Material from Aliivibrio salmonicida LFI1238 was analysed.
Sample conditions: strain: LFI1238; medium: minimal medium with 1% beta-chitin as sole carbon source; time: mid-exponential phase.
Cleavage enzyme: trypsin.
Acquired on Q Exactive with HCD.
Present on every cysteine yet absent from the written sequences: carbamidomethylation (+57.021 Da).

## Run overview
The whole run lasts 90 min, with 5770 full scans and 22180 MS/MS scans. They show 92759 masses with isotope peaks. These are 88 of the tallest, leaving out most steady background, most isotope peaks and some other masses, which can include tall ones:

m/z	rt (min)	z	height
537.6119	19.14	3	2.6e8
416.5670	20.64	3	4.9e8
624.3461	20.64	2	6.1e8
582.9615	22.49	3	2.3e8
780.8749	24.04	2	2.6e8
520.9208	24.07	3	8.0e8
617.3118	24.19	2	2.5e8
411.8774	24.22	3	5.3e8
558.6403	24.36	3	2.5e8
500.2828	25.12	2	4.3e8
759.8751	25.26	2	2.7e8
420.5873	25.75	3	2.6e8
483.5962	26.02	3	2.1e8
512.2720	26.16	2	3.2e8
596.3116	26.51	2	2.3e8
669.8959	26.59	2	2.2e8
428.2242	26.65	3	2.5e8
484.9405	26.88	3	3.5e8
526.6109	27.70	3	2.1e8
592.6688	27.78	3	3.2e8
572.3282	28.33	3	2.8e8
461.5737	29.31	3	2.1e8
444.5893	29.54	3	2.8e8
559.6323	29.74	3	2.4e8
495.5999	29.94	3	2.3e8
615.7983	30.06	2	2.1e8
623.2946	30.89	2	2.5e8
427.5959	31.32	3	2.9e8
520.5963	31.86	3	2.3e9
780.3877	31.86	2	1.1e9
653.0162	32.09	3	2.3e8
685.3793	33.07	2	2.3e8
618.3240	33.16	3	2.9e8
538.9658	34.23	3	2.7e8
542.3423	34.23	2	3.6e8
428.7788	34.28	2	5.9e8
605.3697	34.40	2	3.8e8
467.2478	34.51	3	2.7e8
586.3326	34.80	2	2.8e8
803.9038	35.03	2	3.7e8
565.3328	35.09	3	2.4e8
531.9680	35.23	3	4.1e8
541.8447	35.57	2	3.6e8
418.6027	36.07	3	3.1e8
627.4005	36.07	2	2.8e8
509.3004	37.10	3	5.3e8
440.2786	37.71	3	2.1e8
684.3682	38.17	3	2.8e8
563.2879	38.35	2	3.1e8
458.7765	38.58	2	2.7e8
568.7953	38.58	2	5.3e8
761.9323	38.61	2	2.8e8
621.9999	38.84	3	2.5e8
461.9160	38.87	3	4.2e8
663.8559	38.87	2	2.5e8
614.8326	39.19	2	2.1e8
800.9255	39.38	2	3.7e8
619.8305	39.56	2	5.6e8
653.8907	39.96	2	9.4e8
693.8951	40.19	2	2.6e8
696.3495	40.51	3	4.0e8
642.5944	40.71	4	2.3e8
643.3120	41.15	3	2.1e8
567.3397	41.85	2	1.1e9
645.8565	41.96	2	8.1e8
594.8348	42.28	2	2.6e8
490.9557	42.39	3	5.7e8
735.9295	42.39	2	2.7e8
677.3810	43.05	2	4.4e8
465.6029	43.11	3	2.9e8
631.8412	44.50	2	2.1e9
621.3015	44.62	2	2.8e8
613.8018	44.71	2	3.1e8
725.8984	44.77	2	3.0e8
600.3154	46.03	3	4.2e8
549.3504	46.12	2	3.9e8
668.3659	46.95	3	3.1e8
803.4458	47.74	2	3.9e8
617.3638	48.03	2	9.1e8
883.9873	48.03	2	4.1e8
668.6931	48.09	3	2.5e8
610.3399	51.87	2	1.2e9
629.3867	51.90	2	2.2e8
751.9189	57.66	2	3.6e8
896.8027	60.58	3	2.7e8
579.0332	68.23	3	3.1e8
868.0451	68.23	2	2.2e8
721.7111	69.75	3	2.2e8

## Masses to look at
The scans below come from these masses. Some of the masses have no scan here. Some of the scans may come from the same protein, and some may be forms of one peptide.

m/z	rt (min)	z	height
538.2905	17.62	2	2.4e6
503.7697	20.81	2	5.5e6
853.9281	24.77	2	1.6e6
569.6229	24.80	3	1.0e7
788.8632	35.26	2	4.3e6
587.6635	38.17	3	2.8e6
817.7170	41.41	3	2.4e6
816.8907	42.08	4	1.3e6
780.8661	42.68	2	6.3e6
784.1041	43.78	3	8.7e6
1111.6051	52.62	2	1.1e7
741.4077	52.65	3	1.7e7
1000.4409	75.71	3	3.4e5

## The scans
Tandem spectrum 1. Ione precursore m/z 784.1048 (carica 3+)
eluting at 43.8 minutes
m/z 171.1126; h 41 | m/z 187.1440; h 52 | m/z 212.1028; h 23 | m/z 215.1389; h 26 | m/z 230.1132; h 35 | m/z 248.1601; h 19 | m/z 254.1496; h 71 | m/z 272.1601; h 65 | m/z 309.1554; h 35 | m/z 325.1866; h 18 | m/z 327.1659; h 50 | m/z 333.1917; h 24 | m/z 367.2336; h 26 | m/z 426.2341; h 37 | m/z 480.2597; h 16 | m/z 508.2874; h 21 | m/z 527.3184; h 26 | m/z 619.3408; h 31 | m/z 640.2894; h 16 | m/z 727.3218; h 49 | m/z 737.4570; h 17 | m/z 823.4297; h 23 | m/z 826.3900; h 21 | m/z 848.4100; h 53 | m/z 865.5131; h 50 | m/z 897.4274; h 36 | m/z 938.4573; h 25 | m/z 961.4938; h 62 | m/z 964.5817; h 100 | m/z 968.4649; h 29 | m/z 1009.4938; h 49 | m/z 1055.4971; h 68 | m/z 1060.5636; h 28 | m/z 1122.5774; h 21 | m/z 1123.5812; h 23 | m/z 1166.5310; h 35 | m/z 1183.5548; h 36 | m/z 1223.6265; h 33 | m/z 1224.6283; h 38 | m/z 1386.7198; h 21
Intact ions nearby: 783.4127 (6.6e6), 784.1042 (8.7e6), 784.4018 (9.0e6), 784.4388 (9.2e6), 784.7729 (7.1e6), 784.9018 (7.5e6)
Candidate peptides:
1. KGLDLPIAGVPTQVINDGNSITK, probability 90%
From: Na(+)-translocating NADH-quinone reductase subunit A (nqrA, B6EIC3)
Peak labels: y2 at 248.1601, int GVP at 254.1496, int PTQ-H2O at 309.1554, int AGVP at 325.1866, int PTQ at 327.1659, int VPTQ at 426.2341, b5 at 527.3184, y6 at 619.3408, b7 at 737.4570, y8 at 848.4100, b9 at 865.5131, y9 at 961.4938, b10 at 964.5817, y10 at 1060.5636, y13 at 1386.7198
Looks chimeric with: GATITLADSVEGYIR, 2+, precursor 783.41. Ions: b3 at 230.1132, y4 at 508.2874, y7 at 823.4297, y8 at 938.4573, y9 at 1009.4938, y10 at 1122.5774, y11 at 1223.6265

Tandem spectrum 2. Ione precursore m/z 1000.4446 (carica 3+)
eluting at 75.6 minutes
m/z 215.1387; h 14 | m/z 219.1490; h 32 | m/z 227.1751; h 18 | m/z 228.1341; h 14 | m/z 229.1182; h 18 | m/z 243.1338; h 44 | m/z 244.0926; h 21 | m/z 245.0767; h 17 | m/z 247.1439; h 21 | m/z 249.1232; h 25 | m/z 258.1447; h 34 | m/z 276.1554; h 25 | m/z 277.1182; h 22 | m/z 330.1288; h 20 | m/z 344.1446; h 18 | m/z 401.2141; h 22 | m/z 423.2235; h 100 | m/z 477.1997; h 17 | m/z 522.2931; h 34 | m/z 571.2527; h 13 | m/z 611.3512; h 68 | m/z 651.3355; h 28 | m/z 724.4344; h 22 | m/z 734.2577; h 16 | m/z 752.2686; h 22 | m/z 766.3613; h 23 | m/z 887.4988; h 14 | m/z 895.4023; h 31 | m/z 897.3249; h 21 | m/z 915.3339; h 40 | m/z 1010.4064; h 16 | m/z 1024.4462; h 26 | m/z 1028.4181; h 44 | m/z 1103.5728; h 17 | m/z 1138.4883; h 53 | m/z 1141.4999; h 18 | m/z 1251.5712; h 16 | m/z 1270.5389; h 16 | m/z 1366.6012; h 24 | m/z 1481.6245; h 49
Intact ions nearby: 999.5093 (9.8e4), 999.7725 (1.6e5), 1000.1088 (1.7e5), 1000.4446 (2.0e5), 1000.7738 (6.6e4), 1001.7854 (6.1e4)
Candidate peptides:
1. TSGCSGMAYILEFVDDLNEEDEVFEK picked at isotope +2, probability 99%
From: Iron-binding protein IscA (iscA, B6EGX7)
Peak labels: int LE-CO at 215.1387, int FV-CO at 219.1490, int IL at 227.1751, int LN at 228.1341, int DL at 229.1182, int LE at 243.1338, int NE at 244.0926, int ED at 245.0767, int FV at 247.1439, int EF-CO at 249.1232, y2-H2O at 258.1447, y2 at 276.1554, int EF at 277.1182, int VDD at 330.1288, int DDL at 344.1446, y3 at 423.2235, int FVDD at 477.1997, y4 at 522.2931, y5 at 651.3355, b8-H2O at 734.2577, b8 at 752.2686, y6 at 766.3613, y7 at 895.4023, b9-H2O at 897.3249, b9 at 915.3339, b10-H2O at 1010.4064, y8 at 1024.4462, b10 at 1028.4181, y9 at 1138.4883, b11 at 1141.4999, y10 at 1251.5712, b12 at 1270.5389, y11 at 1366.6012, y12 at 1481.6245

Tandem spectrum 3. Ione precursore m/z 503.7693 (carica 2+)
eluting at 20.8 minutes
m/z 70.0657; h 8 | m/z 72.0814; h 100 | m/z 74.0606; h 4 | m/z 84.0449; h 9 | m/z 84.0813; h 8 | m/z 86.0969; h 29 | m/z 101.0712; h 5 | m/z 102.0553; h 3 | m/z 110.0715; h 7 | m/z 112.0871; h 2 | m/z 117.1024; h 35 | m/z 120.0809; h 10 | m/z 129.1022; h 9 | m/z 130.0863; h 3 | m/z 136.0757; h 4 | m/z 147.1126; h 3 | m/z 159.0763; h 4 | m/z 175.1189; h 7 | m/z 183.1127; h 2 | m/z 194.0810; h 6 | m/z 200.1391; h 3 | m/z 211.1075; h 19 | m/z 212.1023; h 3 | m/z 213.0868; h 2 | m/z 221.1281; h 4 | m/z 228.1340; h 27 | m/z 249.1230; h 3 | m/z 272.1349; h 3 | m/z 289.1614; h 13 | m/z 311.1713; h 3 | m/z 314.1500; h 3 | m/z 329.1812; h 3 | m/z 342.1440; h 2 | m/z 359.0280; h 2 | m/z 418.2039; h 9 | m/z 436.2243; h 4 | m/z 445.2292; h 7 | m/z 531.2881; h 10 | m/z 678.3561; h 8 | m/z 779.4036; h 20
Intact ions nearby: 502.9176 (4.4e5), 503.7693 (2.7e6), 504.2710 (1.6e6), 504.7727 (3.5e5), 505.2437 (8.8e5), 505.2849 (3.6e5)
Candidate peptides:
1. VQTFLENR, probability 99%
From: Iron-binding protein IscA (iscA, B6EGX7)
Peak labels: imm. V at 72.0814, imm. T at 74.0606, imm. E-H2O at 84.0449, imm. L/I at 86.0969, imm. Q at 101.0712, imm. E at 102.0553, imm. R-NH3 at 112.0871, imm. F at 120.0809, y1 at 175.1189, a2 at 200.1391, b2-NH3 at 211.1075, int TF-CO at 221.1281, b2 at 228.1340, int TF at 249.1230, y2-NH3 at 272.1349, y2 at 289.1614, b3-H2O at 311.1713, b3 at 329.1812, y3 at 418.2039, y7-H2O^2 at 445.2292, y4 at 531.2881, y5 at 678.3561, y6 at 779.4036

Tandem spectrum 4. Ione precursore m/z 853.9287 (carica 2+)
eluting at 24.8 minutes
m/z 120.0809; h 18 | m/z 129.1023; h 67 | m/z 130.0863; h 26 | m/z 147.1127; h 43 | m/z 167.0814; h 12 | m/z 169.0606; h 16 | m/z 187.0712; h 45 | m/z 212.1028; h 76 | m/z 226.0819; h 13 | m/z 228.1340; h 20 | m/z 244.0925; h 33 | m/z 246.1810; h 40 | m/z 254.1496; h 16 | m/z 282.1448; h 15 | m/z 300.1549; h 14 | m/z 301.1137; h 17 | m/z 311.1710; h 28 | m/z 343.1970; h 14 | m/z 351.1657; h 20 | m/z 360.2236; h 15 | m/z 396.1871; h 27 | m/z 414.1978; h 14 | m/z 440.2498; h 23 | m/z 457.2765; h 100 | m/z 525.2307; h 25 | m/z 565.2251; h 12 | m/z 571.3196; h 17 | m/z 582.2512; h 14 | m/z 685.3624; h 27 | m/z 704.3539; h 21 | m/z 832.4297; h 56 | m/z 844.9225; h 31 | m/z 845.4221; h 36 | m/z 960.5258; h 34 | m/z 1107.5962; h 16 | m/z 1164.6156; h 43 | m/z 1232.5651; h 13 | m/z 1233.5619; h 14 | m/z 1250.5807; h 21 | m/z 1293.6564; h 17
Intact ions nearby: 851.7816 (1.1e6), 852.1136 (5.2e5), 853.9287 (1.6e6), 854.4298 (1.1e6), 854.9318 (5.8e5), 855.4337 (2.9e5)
Candidate peptides:
1. EGLNEGFKFNNPNVK, probability 99%
From: Iron-binding protein IscA (iscA, B6EGX7)
Peak labels: imm. F at 120.0809, y1-H2O at 129.1023, y1-NH3 at 130.0863, y1 at 147.1127, b2-H2O at 169.0606, b2 at 187.0712, int NP at 212.1028, int NE-H2O at 226.0819, int LN at 228.1340, int NE at 244.0925, y2 at 246.1810, b3-H2O at 282.1448, b3 at 300.1549, int NEG at 301.1137, int PNV at 311.1710, y3-NH3 at 343.1970, y3 at 360.2236, b4-H2O at 396.1871, b4 at 414.1978, y4-NH3 at 440.2498, y4 at 457.2765, b5-H2O at 525.2307, y5 at 571.3196, b6-H2O at 582.2512, y6 at 685.3624, y12^2 at 704.3539, y7 at 832.4297, precursor-H2O^2 at 844.9225, precursor-NH3^2 at 845.4221, y8 at 960.5258, y9 at 1107.5962, y10 at 1164.6156, b11-H2O at 1232.5651, b11-NH3 at 1233.5619, b11 at 1250.5807, y11 at 1293.6564

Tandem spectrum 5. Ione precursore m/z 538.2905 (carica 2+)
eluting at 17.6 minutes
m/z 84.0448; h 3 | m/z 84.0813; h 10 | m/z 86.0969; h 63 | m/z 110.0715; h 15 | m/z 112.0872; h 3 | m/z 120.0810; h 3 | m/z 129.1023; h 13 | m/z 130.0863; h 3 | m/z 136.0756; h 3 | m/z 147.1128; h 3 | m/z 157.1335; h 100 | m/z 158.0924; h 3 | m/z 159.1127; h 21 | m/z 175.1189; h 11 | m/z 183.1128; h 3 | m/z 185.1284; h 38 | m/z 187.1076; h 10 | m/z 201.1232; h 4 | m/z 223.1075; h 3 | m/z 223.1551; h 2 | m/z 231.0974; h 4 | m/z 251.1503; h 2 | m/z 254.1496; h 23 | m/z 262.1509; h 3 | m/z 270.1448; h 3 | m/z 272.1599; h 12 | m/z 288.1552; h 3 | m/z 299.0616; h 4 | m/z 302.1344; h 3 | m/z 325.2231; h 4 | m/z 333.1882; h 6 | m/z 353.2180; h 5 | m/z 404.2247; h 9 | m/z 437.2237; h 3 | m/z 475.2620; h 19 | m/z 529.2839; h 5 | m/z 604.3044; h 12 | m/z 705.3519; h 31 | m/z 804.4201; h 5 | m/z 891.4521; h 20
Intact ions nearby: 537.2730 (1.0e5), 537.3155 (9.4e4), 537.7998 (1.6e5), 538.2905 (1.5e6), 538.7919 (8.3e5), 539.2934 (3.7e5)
Candidate peptides:
1. AISVTEAAASR, probability 99%
From: Iron-binding protein IscA (iscA, B6EGX7)
Peak labels: imm. E-H2O at 84.0448, imm. L/I at 86.0969, imm. R-NH3 at 112.0872, a2 at 157.1335, y1-NH3 at 158.0924, int SV-CO at 159.1127, y1 at 175.1189, int IS-H2O at 183.1128, b2 at 185.1284, int SV at 187.1076, int IS at 201.1232, int TE at 231.0974, b3-H2O at 254.1496, y2 at 262.1509, int SVT-H2O at 270.1448, b3 at 272.1599, int SVT at 288.1552, int TEA at 302.1344, y3 at 333.1882, b4-H2O at 353.2180, y4 at 404.2247, y9-H2O^2 at 437.2237, y5 at 475.2620, precursor-H2O^2 at 529.2839, y6 at 604.3044, y7 at 705.3519, y8 at 804.4201, y9 at 891.4521

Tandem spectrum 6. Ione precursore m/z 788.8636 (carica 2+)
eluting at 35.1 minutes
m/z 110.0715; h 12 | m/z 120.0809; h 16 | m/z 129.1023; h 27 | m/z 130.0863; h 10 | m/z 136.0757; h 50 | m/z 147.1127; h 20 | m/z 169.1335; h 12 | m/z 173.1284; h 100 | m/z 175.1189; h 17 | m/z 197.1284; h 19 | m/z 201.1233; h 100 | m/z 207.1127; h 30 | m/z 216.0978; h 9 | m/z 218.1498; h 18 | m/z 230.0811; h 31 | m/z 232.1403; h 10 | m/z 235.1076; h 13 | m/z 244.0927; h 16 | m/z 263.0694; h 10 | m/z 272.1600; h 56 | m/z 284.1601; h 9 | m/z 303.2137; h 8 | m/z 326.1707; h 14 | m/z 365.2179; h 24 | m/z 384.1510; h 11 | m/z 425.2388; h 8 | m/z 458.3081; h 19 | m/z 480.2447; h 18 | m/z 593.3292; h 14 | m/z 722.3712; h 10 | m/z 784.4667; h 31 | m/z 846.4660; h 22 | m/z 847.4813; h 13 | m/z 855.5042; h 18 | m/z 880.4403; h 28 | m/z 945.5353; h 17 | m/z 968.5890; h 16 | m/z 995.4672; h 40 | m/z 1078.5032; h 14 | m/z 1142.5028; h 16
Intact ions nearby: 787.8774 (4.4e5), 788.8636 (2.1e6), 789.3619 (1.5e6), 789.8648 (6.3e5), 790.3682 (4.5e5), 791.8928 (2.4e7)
Candidate peptides:
1. SLAYM[Oxidation]DGTELDFAK, probability 99%
From: Iron-binding protein IscA (iscA, B6EGX7)
Peak labels: imm. F at 120.0809, y1-H2O at 129.1023, y1-NH3 at 130.0863, imm. Y at 136.0757, y1 at 147.1127, a2 at 173.1284, b2 at 201.1233, int AY-CO at 207.1127, y2 at 218.1498, int AY at 235.1076, int M[Oxidation]D at 263.0694, b3 at 272.1600, y3 at 365.2179, y4 at 480.2447, y5 at 593.3292, y6 at 722.3712, y8 at 880.4403, y9 at 995.4672, y10-CH4SO at 1078.5032, y10 at 1142.5028

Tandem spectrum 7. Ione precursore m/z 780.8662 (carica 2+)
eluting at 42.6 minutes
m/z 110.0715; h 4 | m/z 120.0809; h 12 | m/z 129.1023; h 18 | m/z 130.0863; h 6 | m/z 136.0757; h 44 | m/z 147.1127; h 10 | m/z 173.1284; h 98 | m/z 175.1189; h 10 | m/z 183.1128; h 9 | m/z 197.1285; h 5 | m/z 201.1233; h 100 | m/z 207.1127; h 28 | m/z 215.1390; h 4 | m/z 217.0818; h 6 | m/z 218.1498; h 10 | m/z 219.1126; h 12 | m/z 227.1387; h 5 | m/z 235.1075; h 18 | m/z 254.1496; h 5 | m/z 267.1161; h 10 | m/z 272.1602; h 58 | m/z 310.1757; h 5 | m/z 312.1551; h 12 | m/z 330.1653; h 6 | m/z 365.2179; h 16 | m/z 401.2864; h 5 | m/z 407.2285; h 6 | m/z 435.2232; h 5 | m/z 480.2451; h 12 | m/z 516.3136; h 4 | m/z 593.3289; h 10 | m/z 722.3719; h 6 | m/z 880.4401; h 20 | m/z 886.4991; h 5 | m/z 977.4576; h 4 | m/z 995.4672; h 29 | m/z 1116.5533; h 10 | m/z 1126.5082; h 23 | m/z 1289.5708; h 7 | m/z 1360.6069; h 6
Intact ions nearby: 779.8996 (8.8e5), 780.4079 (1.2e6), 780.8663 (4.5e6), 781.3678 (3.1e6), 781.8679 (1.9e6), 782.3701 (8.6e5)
Relative to scan 6, the neutral mass is about 15.99 Da lighter. Shared peaks include that scan's y1, y2, y3, y4, y5, y6, y8 and y9. Moved by the same mass: scan 6's y10 to 1126.5082.
Candidate peptides:
1. SLAYMDGTELDFAK, probability 99%
From: Iron-binding protein IscA (iscA, B6EGX7)
Peak labels: imm. F at 120.0809, y1-H2O at 129.1023, y1-NH3 at 130.0863, imm. Y at 136.0757, y1 at 147.1127, a2 at 173.1284, b2-H2O at 183.1128, b2 at 201.1233, int AY-CO at 207.1127, y2 at 218.1498, int FA at 219.1126, int AY at 235.1075, b3-H2O at 254.1496, b3 at 272.1602, y3 at 365.2179, a4 at 407.2285, b4 at 435.2232, y4 at 480.2451, y5 at 593.3289, y6 at 722.3719, y8 at 880.4401, y9-H2O at 977.4576, y9 at 995.4672, y10 at 1126.5082, y11 at 1289.5708, y12 at 1360.6069

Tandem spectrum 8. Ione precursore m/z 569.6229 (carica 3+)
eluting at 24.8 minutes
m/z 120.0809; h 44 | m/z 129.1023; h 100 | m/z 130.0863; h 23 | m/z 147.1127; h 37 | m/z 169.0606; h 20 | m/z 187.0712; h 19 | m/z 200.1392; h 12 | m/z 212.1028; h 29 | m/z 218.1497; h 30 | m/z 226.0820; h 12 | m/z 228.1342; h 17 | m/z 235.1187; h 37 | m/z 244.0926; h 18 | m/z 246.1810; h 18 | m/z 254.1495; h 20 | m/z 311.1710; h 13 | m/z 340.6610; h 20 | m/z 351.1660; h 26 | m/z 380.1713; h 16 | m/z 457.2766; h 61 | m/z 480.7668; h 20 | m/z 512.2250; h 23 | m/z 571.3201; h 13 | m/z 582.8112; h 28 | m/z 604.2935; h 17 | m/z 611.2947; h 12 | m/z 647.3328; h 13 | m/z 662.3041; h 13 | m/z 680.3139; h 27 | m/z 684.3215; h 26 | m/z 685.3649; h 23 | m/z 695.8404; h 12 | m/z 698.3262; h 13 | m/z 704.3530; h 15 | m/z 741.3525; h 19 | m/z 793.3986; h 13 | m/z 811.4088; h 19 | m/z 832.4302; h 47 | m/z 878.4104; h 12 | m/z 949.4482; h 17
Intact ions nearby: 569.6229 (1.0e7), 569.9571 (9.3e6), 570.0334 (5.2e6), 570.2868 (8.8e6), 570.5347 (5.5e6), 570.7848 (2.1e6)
Same neutral mass as scan 4, in a different charge state and at about the same time. Recurring here: that scan's b2, y1, y2, y4, y5, y6, y7 and y12^2.
Candidate peptides:
1. EGLNEGFKFNNPNVK, probability 99%
From: Iron-binding protein IscA (iscA, B6EGX7)
Peak labels: imm. F at 120.0809, y1-H2O at 129.1023, y1-NH3 at 130.0863, y1 at 147.1127, b2-H2O at 169.0606, b2 at 187.0712, int LN-CO at 200.1392, int NP at 212.1028, int NE-H2O at 226.0820, int LN at 228.1342, int NE at 244.0926, y2 at 246.1810, int PNV at 311.1710, y4 at 457.2766, y8^2 at 480.7668, y5 at 571.3201, y10^2 at 582.8112, y11^2 at 647.3328, y6 at 685.3649, y12-NH3^2 at 695.8404, y12^2 at 704.3530, y7 at 832.4302
Looks chimeric with: HPYNVSLVSSMIAHHGEAEAK, 4+, precursor 570.03. Ions: y2 at 218.1497, b2 at 235.1187, b4 at 512.2250, y6 at 604.2935, b5 at 611.2947, b6 at 698.3262, y7 at 741.3525, b7 at 811.4088, y8 at 878.4104, y9 at 949.4482

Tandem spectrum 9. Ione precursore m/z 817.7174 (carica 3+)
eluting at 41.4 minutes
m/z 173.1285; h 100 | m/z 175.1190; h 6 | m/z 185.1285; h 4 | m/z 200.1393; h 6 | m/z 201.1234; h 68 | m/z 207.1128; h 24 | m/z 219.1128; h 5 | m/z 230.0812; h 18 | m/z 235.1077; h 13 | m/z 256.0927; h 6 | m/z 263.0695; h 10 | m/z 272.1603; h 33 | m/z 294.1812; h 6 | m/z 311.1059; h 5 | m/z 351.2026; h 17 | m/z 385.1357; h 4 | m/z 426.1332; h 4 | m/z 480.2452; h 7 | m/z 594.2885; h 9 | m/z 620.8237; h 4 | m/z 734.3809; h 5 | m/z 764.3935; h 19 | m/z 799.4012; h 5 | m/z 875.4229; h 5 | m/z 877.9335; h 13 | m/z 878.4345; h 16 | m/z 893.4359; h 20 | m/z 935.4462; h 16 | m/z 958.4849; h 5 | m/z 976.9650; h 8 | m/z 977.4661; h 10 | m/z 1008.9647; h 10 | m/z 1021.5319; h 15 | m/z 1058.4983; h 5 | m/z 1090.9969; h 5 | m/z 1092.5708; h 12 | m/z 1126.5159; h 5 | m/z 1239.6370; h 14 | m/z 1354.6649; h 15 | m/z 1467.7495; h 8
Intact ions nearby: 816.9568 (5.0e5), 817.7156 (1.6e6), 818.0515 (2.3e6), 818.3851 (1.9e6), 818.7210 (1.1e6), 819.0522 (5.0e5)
Relative to scan 6, this peptide measures about 874.42 Da heavier. Shared peaks include that scan's b2 and b3. Shifted by that mass: scan 6's y1 to 1021.5319 (y9 here), y2 to 1092.5708 (y10 here), y3 to 1239.6370 (y11 here), y4 to 1354.6649 (y12 here), y5 to 1467.7495 (y13 here).
Candidate peptides:
1. SLAYM[Oxidation]DGTELDFAKEGLNEGFK, probability 99%
From: Iron-binding protein IscA (iscA, B6EGX7)
Peak labels: a2 at 173.1285, int LA at 185.1285, int AK at 200.1393, b2 at 201.1234, int AY-CO at 207.1128, int FA at 219.1128, int AY at 235.1077, int M[Oxidation]D at 263.0695, b3 at 272.1603, y2 at 294.1812, int YM[Oxidation] at 311.1059, y3 at 351.2026, int YM[Oxidation]D at 426.1332, y4 at 480.2452, y5 at 594.2885, y13^2 at 734.3809, y7 at 764.3935, y8-H2O at 875.4229, y16^2 at 877.9335, y16^2 iso1 at 878.4345, y8 at 893.4359, y17^2 at 935.4462, y18-CH4SO^2 at 976.9650, y18-CH4SO^2 iso1 at 977.4661, y18^2 at 1008.9647, y9 at 1021.5319, y10 at 1092.5708, y11 at 1239.6370, y12 at 1354.6649, y13 at 1467.7495

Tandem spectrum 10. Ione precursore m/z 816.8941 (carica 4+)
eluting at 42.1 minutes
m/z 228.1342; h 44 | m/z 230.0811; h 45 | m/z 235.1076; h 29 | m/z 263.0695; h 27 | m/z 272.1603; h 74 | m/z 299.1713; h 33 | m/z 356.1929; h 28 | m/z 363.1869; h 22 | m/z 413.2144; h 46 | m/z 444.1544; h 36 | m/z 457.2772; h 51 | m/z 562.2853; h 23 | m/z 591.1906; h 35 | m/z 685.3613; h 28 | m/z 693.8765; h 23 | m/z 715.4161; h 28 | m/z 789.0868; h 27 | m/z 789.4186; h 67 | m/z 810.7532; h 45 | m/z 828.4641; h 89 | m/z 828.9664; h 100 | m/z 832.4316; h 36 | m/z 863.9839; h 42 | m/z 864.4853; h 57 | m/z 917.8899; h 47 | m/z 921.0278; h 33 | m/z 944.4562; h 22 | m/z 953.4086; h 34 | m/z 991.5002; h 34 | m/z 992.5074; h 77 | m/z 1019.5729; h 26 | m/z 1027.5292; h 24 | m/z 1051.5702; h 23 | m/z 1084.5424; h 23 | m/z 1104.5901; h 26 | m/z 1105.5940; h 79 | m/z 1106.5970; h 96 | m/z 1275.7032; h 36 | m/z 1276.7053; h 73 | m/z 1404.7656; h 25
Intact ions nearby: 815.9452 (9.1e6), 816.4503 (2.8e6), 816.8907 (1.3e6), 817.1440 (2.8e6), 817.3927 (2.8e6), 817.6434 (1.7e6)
Compared with scan 8, the neutral mass is about 1557.70 Da heavier. The peaks in common include that scan's y4, y6 and y7.
Candidate peptides:
1. SLAYM[Oxidation]DGTELDFAKEGLNEGFKFNNPNVK, probability 60%
From: Iron-binding protein IscA (iscA, B6EGX7), if the peptide is right
Peak labels: b3 at 272.1603, y4 at 457.2772, y6 at 685.3613, y7 at 832.4316, y19^2 at 1084.5424
Looks chimeric with: NIQGIISTLQAQSEK, 2+, precursor 815.44. Ions: b2 at 228.1342, b3 at 356.1929, y3 at 363.1869, b4 at 413.2144, y5 at 562.2853, y9 at 991.5002, y10 at 1104.5901

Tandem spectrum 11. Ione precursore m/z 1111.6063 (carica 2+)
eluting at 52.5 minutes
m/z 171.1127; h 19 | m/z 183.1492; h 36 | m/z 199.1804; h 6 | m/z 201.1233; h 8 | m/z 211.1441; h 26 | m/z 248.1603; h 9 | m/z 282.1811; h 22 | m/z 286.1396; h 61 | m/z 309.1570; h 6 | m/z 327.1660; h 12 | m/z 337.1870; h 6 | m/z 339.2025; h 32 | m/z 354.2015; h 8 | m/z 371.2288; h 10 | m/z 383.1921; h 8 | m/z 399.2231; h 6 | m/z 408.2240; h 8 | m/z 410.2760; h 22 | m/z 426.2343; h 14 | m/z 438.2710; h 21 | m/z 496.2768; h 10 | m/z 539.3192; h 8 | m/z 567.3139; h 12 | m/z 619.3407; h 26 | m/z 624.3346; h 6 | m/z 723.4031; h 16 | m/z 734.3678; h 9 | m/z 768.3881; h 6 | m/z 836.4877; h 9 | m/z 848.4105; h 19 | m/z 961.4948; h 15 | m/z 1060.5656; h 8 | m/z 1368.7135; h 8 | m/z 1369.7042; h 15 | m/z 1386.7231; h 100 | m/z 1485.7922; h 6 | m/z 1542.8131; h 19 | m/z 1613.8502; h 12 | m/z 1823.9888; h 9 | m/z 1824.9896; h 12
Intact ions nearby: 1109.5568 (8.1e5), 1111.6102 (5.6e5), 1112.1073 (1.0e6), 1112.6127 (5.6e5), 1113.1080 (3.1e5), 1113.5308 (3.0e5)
Relative to scan 1, the neutral mass is about 128.09 Da lighter. The peaks in common include that scan's y2, y6, y8, y9, y10 and y13. Shifted by that mass: that scan's b5 to 399.2231 (b4 here), b10 to 836.4877 (b9 here).
Candidate peptides:
1. GLDLPIAGVPTQVINDGNSITK, probability 99%
From: Na(+)-translocating NADH-quinone reductase subunit A (nqrA, B6EIC3)
Peak labels: b2 at 171.1127, int LP-CO at 183.1492, int SI at 201.1233, int LP at 211.1441, y2 at 248.1603, int PIA at 282.1811, b3 at 286.1396, int PTQ-H2O at 309.1570, int PTQ at 327.1660, int PIAG at 339.2025, a4 at 371.2288, b4 at 399.2231, int VPTQ at 426.2343, int PIAGV at 438.2710, b5 at 496.2768, int PTQVI at 539.3192, y6 at 619.3407, y7 at 734.3678, b9 at 836.4877, y8 at 848.4105, y9 at 961.4948, y10 at 1060.5656, y13-H2O at 1368.7135, y13-NH3 at 1369.7042, y13 at 1386.7231, y14 at 1485.7922, y15 at 1542.8131, y16 at 1613.8502, y18 at 1823.9888, y18 iso1 at 1824.9896

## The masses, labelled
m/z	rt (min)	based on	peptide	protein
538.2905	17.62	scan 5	AISVTEAAASR	iscA
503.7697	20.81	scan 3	VQTFLENR	iscA
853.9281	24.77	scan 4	EGLNEGFKFNNPNVK	iscA
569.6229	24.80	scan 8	EGLNEGFKFNNPNVK	iscA
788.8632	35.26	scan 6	SLAYM[Oxidation]DGTELDFAK	iscA
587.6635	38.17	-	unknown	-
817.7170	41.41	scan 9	SLAYM[Oxidation]DGTELDFAKEGLNEGFK	iscA
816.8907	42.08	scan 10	SLAYM[Oxidation]DGTELDFAKEGLNEGFKFNNPNVK (uncertain)	iscA, if the peptide is right
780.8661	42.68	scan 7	SLAYMDGTELDFAK	iscA
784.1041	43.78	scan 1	KGLDLPIAGVPTQVINDGNSITK	nqrA
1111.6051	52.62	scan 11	GLDLPIAGVPTQVINDGNSITK	nqrA
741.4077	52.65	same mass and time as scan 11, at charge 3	GLDLPIAGVPTQVINDGNSITK	nqrA
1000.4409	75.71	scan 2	TSGCSGMAYILEFVDDLNEEDEVFEK picked at isotope +2	iscA

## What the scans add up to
- Scans 1 and 11: 2 peptides of Na(+)-translocating NADH-quinone reductase subunit A (nqrA, B6EIC3). These scans cover residues 6-28 of its 446 residues.
- Scans 2, 3, 4, 5, 6, 7, 8 and 9: 6 peptides of Iron-binding protein IscA (iscA, B6EGX7). These scans cover residues 2-20, 32-57 and 68-96 of its 107 residues. Scan 10 may belong here too.